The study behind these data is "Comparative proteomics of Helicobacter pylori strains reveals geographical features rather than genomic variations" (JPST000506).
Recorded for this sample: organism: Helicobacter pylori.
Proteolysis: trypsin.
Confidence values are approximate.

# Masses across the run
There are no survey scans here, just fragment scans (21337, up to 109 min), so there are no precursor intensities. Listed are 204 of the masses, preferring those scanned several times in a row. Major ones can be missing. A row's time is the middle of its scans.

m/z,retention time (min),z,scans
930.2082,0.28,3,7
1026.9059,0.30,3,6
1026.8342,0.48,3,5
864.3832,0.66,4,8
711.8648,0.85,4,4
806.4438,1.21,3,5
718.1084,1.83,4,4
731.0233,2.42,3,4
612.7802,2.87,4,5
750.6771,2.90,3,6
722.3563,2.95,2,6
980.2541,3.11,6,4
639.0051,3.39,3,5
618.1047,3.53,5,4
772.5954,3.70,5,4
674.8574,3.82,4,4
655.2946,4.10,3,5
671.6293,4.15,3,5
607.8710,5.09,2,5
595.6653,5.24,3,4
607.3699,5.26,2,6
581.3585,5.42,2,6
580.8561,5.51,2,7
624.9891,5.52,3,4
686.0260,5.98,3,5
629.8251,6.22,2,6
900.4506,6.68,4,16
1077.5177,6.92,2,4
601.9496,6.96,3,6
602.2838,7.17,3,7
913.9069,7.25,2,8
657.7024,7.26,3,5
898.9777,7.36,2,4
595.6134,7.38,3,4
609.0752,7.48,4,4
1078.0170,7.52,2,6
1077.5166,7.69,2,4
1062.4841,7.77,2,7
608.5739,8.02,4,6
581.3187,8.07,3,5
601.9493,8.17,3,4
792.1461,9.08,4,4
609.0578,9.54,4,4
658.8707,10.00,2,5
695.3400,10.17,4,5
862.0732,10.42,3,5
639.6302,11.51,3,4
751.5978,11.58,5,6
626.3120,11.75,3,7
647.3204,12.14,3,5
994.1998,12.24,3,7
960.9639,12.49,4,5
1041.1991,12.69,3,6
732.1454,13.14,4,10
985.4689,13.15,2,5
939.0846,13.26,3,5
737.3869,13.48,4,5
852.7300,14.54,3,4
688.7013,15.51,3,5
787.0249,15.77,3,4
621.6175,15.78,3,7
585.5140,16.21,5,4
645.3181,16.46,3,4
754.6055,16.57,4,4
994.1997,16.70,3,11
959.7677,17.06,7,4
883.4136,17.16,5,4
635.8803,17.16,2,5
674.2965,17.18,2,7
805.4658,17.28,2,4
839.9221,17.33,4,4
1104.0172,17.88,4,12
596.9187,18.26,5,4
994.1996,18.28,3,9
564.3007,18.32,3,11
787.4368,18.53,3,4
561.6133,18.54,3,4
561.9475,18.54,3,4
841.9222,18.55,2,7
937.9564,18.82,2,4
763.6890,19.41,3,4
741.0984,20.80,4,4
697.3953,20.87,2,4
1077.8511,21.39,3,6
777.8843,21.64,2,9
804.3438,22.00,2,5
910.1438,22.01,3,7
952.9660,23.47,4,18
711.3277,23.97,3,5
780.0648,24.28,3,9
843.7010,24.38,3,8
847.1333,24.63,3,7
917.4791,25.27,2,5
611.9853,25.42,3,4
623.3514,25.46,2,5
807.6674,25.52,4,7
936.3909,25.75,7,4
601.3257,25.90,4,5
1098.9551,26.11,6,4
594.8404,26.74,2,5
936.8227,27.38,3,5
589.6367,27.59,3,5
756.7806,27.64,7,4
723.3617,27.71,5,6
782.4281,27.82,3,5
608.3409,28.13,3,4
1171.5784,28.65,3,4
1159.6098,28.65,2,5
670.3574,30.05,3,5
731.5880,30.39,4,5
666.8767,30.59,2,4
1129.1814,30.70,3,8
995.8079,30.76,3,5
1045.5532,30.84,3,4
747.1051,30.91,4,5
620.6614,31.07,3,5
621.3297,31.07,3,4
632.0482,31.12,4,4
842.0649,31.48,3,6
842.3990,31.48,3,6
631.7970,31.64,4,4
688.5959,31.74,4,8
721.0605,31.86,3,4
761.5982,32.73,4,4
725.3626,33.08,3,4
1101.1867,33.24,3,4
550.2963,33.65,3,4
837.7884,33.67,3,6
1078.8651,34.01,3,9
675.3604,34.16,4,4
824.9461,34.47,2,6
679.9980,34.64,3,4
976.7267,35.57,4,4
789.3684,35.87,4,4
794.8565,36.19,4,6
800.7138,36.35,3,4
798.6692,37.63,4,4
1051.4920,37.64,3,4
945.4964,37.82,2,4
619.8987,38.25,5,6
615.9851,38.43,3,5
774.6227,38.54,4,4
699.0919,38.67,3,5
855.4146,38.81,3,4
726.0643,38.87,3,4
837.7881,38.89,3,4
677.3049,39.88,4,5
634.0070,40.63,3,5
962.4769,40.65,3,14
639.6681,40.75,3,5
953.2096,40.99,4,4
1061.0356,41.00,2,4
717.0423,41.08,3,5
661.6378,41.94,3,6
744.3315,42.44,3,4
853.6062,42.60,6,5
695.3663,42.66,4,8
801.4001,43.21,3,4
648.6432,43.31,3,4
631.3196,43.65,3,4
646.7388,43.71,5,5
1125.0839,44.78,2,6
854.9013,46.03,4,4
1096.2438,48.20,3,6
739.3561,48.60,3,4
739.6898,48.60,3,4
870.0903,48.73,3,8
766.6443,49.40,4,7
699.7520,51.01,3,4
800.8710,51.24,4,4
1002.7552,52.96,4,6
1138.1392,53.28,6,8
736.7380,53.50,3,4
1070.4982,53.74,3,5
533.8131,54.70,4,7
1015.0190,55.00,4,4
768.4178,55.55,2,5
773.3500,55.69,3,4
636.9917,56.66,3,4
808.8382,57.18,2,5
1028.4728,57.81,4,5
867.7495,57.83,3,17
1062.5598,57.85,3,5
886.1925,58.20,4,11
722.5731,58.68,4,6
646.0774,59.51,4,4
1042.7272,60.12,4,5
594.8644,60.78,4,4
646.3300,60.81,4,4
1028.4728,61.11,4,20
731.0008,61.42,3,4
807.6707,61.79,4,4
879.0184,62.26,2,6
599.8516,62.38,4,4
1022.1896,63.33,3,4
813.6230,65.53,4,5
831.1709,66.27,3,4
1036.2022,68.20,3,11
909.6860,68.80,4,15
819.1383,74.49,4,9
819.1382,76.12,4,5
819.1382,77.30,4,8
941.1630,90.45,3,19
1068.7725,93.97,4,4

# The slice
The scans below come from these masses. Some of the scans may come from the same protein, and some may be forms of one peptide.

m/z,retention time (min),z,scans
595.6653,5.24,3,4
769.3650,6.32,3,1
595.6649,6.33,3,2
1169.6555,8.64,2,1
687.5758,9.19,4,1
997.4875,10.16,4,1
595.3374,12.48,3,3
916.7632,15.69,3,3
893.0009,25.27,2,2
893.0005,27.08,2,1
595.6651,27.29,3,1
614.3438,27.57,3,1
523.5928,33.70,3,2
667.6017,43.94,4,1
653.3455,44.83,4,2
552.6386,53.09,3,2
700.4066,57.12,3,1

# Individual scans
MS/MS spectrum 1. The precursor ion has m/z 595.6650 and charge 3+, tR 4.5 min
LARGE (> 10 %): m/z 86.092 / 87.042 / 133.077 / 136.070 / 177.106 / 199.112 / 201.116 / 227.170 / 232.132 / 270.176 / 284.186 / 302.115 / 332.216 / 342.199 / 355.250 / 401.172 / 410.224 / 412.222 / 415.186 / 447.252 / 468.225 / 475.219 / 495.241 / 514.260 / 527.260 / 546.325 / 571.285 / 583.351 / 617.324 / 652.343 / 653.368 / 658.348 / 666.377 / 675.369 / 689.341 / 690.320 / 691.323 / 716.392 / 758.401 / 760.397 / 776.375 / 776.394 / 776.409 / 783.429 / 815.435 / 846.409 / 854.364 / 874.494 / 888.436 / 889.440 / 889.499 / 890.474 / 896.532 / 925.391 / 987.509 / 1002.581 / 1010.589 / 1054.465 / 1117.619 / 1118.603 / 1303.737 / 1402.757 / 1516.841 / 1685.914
Putative peptide: VGILVWDLITEVN[+0.9840]GKK 25%
Assignments:
776.409  y_7
1402.757  y_12
447.252  y_4
1685.914  y_15
1002.581  y_9
758.401  y_7-H2O
675.369  y_6
270.176  b_3
783.429  b_7
652.343  y_11 2+
658.348  y_6-NH3
896.532  b_8
546.325  y_5
1117.619  y_10
342.199  int. DLI
889.499  y_8

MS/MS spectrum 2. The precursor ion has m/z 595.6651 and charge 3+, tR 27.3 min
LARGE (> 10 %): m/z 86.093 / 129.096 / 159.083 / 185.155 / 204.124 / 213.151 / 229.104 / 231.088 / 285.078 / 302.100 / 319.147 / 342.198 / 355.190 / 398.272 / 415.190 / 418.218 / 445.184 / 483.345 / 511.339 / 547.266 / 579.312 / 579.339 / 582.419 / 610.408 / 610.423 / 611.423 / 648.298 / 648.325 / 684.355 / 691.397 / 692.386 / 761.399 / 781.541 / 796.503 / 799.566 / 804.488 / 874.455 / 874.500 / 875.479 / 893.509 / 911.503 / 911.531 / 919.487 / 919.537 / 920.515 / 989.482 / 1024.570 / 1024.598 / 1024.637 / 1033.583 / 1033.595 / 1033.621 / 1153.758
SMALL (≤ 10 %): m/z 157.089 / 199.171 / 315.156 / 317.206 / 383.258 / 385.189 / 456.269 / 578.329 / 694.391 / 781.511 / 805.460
Putative peptide: KVGILVWDLITEVN[+0.9840]GK 40%
Assignments:
648.325  y_6
761.399  y_7
1024.637  b_9
911.531  b_8
547.266  y_5
610.423  b_6
342.198  int. DLI
874.500  y_8
398.272  b_4
796.503  b_7
893.509  b_8-H2O
694.391  y_12 2+
456.269  b_8 2+

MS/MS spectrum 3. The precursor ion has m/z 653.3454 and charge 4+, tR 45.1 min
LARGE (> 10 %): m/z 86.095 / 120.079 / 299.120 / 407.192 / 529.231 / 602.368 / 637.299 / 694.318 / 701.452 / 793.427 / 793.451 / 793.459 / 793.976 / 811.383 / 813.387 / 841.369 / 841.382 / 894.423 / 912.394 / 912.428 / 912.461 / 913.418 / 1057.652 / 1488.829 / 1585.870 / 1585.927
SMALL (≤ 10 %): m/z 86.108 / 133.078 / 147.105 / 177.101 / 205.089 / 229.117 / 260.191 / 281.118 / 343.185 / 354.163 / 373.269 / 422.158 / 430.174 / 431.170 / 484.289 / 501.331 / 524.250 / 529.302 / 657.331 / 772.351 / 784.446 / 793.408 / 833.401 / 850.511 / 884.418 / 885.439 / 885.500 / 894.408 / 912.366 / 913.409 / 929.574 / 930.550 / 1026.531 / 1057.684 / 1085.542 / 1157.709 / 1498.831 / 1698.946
Putative peptide: TGGNHGIGFAIPSNMVKDIVTQLIK 90%
Assignments:
1585.870  y_14
912.428  b_10
86.095  imm. L/I
841.382  b_9
1057.652  y_9
793.451  y_14 2+
637.299  b_7
694.318  b_8
701.452  y_6
813.387  a_9
894.423  b_10-H2O
1488.829  y_13
120.079  imm. F
529.302  y_14 3+
929.574  y_8
430.174  int. PSNM
1698.946  y_15
501.331  y_4
885.500  y_16 2+
657.331  int. PSNMVK
784.446  y_14-H2O 2+
229.117  int. DI
260.191  y_2

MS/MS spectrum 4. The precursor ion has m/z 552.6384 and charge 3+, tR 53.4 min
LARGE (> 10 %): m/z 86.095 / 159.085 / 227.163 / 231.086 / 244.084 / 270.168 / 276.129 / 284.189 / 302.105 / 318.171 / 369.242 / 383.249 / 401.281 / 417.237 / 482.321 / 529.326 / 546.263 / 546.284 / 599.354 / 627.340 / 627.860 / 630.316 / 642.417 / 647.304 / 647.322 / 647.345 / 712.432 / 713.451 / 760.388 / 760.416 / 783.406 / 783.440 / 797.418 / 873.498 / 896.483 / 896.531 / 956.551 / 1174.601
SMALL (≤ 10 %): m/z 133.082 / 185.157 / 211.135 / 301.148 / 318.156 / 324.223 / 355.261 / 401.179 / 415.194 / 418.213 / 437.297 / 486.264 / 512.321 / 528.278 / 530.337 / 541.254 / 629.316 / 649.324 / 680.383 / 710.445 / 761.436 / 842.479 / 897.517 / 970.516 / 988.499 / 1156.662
Putative peptide: VGILVWDLITEVNGK 90%
Assignments:
647.345  y_6
86.095  imm. L/I
783.440  b_7
318.171  y_3
546.284  y_5
417.237  y_4
760.416  y_7
873.498  y_8
896.531  b_8
630.316  y_6-NH3
1174.601  y_10
486.264  y_9-NH3 2+
528.278  y_5-H2O
512.321  int. ILVW
301.148  y_3-NH3
401.179  int. VWD
415.194  int. WDL
629.316  y_6-H2O
970.516  y_9-H2O

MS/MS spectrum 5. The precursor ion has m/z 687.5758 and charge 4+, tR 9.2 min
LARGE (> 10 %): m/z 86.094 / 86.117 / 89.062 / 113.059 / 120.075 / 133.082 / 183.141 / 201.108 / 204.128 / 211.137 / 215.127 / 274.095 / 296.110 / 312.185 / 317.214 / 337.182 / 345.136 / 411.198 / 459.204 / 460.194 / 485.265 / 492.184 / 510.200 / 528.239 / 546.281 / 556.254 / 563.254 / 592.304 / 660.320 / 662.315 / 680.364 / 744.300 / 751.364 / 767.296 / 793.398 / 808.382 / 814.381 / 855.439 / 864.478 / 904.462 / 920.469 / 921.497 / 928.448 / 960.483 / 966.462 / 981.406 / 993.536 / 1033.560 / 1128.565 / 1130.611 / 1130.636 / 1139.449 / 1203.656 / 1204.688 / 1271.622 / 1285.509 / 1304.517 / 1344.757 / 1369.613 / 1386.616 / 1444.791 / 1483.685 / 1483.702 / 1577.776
Putative peptide: ASGEYC[+57.0215]VSTDSFVITPLIFNGGDIGK 90%
Assignments:
1130.611  y_11
660.320  y_7
546.281  y_6
1033.560  y_10
767.296  b_7
920.469  y_9
86.094  imm. L/I
317.214  y_3
510.200  int. YC[+57.0215]VS
1344.757  y_13
345.136  b_4
1304.517  b_12

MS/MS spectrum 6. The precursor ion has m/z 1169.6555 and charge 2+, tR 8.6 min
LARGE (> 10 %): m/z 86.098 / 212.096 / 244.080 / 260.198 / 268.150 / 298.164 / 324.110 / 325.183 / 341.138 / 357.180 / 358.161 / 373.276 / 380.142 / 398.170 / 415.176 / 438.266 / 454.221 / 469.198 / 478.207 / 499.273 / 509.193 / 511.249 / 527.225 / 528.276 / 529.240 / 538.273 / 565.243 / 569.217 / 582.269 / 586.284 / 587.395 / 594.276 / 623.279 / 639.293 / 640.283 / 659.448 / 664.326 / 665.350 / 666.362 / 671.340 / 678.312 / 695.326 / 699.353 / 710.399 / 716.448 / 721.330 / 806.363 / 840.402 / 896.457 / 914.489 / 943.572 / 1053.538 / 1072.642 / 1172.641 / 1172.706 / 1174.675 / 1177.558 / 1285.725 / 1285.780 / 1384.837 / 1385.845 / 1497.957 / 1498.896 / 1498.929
Putative peptide: TTLGPNEQLVLTQDLGALTIIK 90%
Assignments:
1285.780  y_12
1053.538  b_10
1172.706  y_11
1384.837  y_13
695.326  b_7-H2O
260.198  y_2
86.098  imm. L/I
943.572  y_9
373.276  y_3

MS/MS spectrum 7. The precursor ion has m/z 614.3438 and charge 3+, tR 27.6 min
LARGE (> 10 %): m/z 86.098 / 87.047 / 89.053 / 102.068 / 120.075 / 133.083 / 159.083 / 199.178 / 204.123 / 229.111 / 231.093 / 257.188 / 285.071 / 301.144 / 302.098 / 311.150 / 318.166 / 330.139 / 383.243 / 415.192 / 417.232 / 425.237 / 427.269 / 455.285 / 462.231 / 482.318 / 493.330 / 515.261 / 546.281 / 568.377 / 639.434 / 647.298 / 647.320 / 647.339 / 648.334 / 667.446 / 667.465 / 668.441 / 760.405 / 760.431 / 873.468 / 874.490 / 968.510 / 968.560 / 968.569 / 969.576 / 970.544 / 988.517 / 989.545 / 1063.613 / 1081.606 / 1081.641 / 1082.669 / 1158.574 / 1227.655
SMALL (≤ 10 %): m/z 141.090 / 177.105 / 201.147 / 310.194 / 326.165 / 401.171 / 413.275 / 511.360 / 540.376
Putative peptide: K[+57.0215]VGILVWDLITEVNGK 20% or [+57.0215]-KVGILVWDLITEVNGK 5%
Assignments (top candidate):
968.560  b_8
647.339  y_6
760.431  y_7
667.446  b_6
86.098  imm. L/I
568.377  b_5
1081.641  b_9
546.281  y_5
988.517  y_9
427.269  b_7 2+
1063.613  b_9-H2O

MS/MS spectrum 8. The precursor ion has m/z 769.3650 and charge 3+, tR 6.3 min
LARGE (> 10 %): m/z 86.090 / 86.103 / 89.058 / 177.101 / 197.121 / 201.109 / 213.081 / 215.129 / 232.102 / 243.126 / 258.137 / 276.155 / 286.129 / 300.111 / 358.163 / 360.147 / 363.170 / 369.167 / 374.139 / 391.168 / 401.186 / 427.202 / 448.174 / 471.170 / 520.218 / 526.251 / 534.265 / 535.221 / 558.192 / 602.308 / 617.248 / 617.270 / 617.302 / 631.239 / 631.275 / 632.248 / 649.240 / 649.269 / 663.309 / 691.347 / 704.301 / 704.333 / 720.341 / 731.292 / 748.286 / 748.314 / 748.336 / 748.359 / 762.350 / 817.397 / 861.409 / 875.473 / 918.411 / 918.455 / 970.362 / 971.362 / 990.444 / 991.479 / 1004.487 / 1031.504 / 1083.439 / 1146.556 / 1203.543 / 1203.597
Putative peptide: [+57.0215]-FWGSNVIEIGDLTISPDEEK 70%
Assignments:
704.301  y_6
748.336  b_6
617.270  y_5
817.397  y_7
918.455  y_8
861.409  b_7
1031.504  y_9
990.444  b_8
720.341  a_6
632.248  b_5-NH3
391.168  b_2
649.269  b_5
1203.597  y_11
177.101  a_1
520.218  y_4
1146.556  y_10
276.155  y_2
471.170  int. PDEE
535.221  b_4

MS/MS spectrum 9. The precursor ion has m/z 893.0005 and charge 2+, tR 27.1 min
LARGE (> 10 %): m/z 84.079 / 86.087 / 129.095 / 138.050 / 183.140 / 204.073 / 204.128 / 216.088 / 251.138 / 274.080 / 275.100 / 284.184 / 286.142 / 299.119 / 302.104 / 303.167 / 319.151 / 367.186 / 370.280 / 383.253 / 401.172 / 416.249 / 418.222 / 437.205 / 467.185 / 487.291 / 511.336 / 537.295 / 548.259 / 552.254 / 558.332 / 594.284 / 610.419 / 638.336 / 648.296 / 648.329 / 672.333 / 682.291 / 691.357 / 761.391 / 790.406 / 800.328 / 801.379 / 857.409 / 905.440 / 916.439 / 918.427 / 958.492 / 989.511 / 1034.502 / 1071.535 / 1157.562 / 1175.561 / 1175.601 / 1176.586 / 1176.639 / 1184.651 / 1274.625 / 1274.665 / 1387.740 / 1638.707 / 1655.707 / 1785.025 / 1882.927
Putative peptide: KVGILVWDLITEVN[+0.9840]GK 50%
Assignments:
1387.740  y_12
648.329  y_6
989.511  y_9
84.079  imm. K-NH3
610.419  b_6
1175.601  y_10
1274.665  y_11
761.391  y_7
418.222  y_4
1157.562  y_10-H2O

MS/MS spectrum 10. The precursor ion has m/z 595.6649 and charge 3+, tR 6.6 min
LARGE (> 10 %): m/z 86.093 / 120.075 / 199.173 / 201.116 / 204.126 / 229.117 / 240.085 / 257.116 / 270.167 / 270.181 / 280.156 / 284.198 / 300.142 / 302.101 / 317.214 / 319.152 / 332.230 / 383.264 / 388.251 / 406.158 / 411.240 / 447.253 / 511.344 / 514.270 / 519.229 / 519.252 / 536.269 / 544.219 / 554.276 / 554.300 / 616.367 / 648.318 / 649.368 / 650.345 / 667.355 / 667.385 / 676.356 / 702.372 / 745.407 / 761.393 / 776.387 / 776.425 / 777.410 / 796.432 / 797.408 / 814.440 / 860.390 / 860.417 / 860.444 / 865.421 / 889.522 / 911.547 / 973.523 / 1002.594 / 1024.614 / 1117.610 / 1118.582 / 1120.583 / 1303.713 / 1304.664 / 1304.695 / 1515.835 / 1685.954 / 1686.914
Compared with scan 4, this peptide measures about 129.08 Da heavier. Moved by the same mass: scan 4's y_3 to 447.253 (y_4 here), y_6 to 776.425 (y_7 here), y_8 to 1002.594 (y_9 here).
Putative peptide: VGILVWDLITEVN[+0.9840]GKK 65%
Assignments:
1515.835  y_13
1685.954  y_15
383.264  b_4
776.425  y_7
447.253  y_4
1117.610  y_10
270.181  b_3
332.230  y_3
1303.713  y_11
1002.594  y_9

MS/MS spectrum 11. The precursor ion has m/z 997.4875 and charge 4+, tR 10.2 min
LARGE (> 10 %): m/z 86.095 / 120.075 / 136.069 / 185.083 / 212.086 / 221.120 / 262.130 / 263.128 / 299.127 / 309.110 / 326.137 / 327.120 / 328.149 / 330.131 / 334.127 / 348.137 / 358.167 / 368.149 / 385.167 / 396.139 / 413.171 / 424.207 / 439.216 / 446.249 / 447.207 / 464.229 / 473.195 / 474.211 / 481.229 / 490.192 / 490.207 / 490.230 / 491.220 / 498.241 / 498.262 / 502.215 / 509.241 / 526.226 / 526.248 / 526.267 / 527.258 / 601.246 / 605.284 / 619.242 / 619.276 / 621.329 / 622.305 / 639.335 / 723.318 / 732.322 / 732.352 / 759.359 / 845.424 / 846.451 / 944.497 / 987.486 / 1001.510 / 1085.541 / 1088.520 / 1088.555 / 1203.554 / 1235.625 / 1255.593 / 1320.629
Putative peptide: SPNNLIPSYVITNGYRPVADLDSYTFSGVLLENNDK at M+1 35% or SPNNIIPSYVITNGYRPVADLDSYTFSGVLLENNDK at M+1 35% or SPNNLIPSYVITN[+0.9840]GYRPVADLDSYTFSGVLLENNDK 15%
Assignments (top candidate):
413.171  b_4
1001.510  y_9
845.424  y_7
639.335  b_6
1088.555  y_10
498.262  a_5
526.267  b_5
732.352  y_6
601.246  y_5-H2O
619.276  y_5
944.497  y_8
1235.625  y_11
490.230  y_4
621.329  b_6-H2O
86.095  imm. L/I
473.195  y_4-NH3
622.305  b_6-NH3
1085.541  b_10
509.241  b_5-NH3
358.167  y_3-H2O

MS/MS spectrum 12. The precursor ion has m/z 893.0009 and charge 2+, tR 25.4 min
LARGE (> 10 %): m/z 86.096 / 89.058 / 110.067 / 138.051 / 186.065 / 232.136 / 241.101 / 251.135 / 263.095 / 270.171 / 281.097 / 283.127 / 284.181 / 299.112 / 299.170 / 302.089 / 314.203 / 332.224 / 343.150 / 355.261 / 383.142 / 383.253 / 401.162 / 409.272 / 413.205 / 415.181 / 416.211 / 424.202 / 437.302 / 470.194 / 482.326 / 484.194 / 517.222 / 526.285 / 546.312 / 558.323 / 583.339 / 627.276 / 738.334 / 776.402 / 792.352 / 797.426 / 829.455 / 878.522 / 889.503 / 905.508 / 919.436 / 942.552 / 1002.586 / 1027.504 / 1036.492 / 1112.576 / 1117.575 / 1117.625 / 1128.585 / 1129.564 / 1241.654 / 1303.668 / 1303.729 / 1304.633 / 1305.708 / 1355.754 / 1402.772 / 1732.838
Putative peptide: unidentified

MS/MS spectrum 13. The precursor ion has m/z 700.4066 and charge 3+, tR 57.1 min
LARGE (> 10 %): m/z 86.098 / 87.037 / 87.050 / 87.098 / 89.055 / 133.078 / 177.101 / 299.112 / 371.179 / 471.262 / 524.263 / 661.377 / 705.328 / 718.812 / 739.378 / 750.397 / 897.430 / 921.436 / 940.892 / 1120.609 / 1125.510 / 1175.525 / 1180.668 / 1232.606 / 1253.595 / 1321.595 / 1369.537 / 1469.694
Putative peptide: no peptide assigned

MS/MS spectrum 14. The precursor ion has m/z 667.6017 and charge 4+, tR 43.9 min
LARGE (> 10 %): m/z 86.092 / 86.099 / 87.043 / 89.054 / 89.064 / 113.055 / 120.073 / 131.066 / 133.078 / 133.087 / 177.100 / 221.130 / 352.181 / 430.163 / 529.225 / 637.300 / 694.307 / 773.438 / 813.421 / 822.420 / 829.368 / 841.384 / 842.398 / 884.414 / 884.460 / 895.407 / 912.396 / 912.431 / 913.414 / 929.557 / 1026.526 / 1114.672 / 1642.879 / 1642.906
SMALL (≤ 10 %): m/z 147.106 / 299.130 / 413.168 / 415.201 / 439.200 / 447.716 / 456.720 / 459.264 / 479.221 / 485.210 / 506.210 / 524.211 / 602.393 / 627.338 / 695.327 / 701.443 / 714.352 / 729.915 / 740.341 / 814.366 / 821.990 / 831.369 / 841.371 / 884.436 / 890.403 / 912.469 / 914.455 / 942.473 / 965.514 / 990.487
Putative peptide: TGGNHGIGFAIPSNMVK[+57.0215]DIVTQLIK 40%
Assignments:
1642.906  y_14
912.431  b_10
841.384  b_9
1114.672  y_9
86.099  imm. L/I
773.438  y_13 2+
929.557  y_8
637.300  b_7
895.407  b_10-NH3
447.716  b_10-H2O 2+
524.211  b_6
602.393  y_5
714.352  int. PSNMVK[+57.0215]
456.720  b_10 2+
729.915  y_12 2+
701.443  y_6
506.210  b_6-H2O

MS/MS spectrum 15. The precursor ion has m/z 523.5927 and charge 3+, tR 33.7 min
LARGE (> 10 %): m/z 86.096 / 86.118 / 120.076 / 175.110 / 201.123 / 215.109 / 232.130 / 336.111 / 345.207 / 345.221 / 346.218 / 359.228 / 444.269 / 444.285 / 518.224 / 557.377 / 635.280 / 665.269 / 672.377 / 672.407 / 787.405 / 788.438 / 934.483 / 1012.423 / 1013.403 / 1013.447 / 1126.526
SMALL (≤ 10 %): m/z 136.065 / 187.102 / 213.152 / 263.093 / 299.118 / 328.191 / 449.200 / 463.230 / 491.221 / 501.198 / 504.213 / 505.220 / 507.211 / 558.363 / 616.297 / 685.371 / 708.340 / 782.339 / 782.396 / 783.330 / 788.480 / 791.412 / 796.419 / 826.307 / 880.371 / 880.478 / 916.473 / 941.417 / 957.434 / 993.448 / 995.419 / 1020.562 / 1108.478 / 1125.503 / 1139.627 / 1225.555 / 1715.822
Putative peptide: VSYGDLFDDIVLGR 90%
Assignments:
444.285  y_4
345.221  y_3
1012.423  b_9
672.407  y_6
86.096  imm. L/I
557.377  y_5
215.109  y_2-NH3
934.483  y_8
1125.503  b_10
504.213  b_5-H2O
449.200  int. YGDL
328.191  y_6-NH3 2+
916.473  y_8-H2O

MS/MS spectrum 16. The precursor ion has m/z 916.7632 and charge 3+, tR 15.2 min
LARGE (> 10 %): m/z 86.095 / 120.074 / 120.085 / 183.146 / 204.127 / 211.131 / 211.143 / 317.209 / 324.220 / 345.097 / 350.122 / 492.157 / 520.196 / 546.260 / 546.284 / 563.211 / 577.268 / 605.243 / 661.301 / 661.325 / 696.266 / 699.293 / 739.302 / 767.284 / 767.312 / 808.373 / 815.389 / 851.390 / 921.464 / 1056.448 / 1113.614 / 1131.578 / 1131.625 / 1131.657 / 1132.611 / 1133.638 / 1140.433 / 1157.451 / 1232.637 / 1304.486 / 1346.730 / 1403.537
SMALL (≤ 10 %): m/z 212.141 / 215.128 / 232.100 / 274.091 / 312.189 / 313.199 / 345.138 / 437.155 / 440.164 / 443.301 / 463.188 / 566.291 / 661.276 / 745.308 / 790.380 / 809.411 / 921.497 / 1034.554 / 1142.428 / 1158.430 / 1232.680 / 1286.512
Compared with scan 5, this peptide measures about 0.99 Da heavier. The peaks in common include that scan's b_4, b_7 and y_6. Moved by the same mass: that scan's y_7 to 661.325, y_9 to 921.464, y_10 to 1034.554, y_11 to 1131.625.
Putative peptide: ASGEYC[+57.0215]VSTDSFVITPLIFN[+0.9840]GGDIGK 90%
Assignments:
808.373  y_8
546.284  y_6
921.464  y_9
1131.625  y_11
1232.637  y_12
661.325  y_7
1304.486  b_12
86.095  imm. L/I
1113.614  y_11-H2O
767.312  b_7
1157.451  b_11
739.302  a_7
345.138  b_4
1286.512  b_12-H2O
312.189  int. ITP
790.380  y_8-H2O
1034.554  y_10

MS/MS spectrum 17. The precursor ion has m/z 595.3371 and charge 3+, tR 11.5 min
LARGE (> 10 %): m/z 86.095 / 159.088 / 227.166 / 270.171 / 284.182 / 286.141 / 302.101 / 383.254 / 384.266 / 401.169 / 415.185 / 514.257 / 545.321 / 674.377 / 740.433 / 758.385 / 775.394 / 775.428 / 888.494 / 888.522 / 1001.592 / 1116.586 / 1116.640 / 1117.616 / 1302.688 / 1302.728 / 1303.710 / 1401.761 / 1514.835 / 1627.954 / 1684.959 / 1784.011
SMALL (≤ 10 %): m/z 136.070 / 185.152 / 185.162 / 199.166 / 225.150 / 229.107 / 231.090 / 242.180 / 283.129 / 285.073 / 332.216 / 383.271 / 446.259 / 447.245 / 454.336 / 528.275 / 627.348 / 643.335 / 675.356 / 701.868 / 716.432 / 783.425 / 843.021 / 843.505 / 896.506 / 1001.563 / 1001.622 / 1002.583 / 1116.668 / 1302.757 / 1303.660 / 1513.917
Relative to scan 4, the neutral mass is about 128.10 Da heavier. Shared peaks include scan 4's b_7. Moved by the same mass: scan 4's y_5 to 674.377 (y_6 here), y_6 to 775.428 (y_7 here), y_7 to 888.522 (y_8 here), y_8 to 1001.592 (y_9 here), y_10 to 1302.688 (y_11 here).
Putative peptide: VGILVWDLITEVNGKK 99%
Assignments:
775.428  y_7
86.095  imm. L/I
1514.835  y_13
1302.688  y_11
1401.761  y_12
1684.959  y_15
888.522  y_8
1001.592  y_9
674.377  y_6
758.385  y_7-NH3
1784.011  prec
1627.954  y_14
1116.640  y_10
159.088  imm. W
896.506  b_8
528.275  int. WDLI
383.271  b_4
242.180  a_3
643.335  y_11-NH3 2+
783.425  b_7

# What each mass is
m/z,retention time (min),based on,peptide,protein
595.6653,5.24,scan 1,VGILVWDLITEVN[+0.9840]GKK (only a guess),"a variant or close relative of DegQ family serine endoprotease (A0ABD7CBI9), if the peptide is right"
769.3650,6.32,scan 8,[+57.0215]-FWGSNVIEIGDLTISPDEEK (uncertain),"Chemotaxis protein CheY (A0A1A9HAR0), if the peptide is right"
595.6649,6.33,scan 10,VGILVWDLITEVN[+0.9840]GKK (uncertain),"a variant or close relative of DegQ family serine endoprotease (A0ABD7CBI9), if the peptide is right"
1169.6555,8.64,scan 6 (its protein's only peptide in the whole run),TTLGPNEQLVLTQDLGALTIIK,yidC (rests on one peptide)
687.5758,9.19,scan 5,ASGEYC[+57.0215]VSTDSFVITPLIFNGGDIGK,Hydrogenase expression/formation protein HypE (A0AB36S522)
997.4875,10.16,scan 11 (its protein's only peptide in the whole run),SPNNLIPSYVITNGYRPVADLDSYTFSGVLLENNDK at M+1 (I or L uncertain),yidC (rests on one peptide)
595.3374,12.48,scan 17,VGILVWDLITEVNGKK,a variant or close relative of DegQ family serine endoprotease (A0ABD7CBI9)
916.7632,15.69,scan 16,ASGEYC[+57.0215]VSTDSFVITPLIFN[+0.9840]GGDIGK,Hydrogenase expression/formation protein HypE (A0AB36S522)
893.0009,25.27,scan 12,unlabelled,-
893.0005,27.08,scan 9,KVGILVWDLITEVN[+0.9840]GK (only a guess),"a variant or close relative of DegQ family serine endoprotease (A0ABD7CBI9), if the peptide is right"
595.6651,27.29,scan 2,KVGILVWDLITEVN[+0.9840]GK (only a guess),"a variant or close relative of DegQ family serine endoprotease (A0ABD7CBI9), if the peptide is right"
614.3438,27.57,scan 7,K[+57.0215]VGILVWDLITEVNGK (only a guess),"a variant or close relative of DegQ family serine endoprotease (A0ABD7CBI9), if the peptide is right"
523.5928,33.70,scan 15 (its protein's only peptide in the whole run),VSYGDLFDDIVLGR,Lipoprotein (A0AAE7TS54) (rests on one peptide)
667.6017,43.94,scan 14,TGGNHGIGFAIPSNMVK[+57.0215]DIVTQLIK (only a guess),"DegQ family serine endoprotease (A0ABD7CBI9), if the peptide is right"
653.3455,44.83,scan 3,TGGNHGIGFAIPSNMVKDIVTQLIK,DegQ family serine endoprotease (A0ABD7CBI9)
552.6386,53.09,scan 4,VGILVWDLITEVNGK,a variant or close relative of DegQ family serine endoprotease (A0ABD7CBI9)
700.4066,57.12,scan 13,unlabelled,-

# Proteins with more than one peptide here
- Scans 3, 4 and 17: 3 peptides of DegQ family serine endoprotease (HGK51_02175, A0ABD7CBI9) or of its close relatives. Scans 1, 2, 7, 9, 10 and 14 may belong here too.
- Scans 6 and 11: 2 peptides of Membrane protein insertase YidC (yidC, A0A4Y4X1R8). These scans cover residues 164-185 and 203-238 of its 548 residues.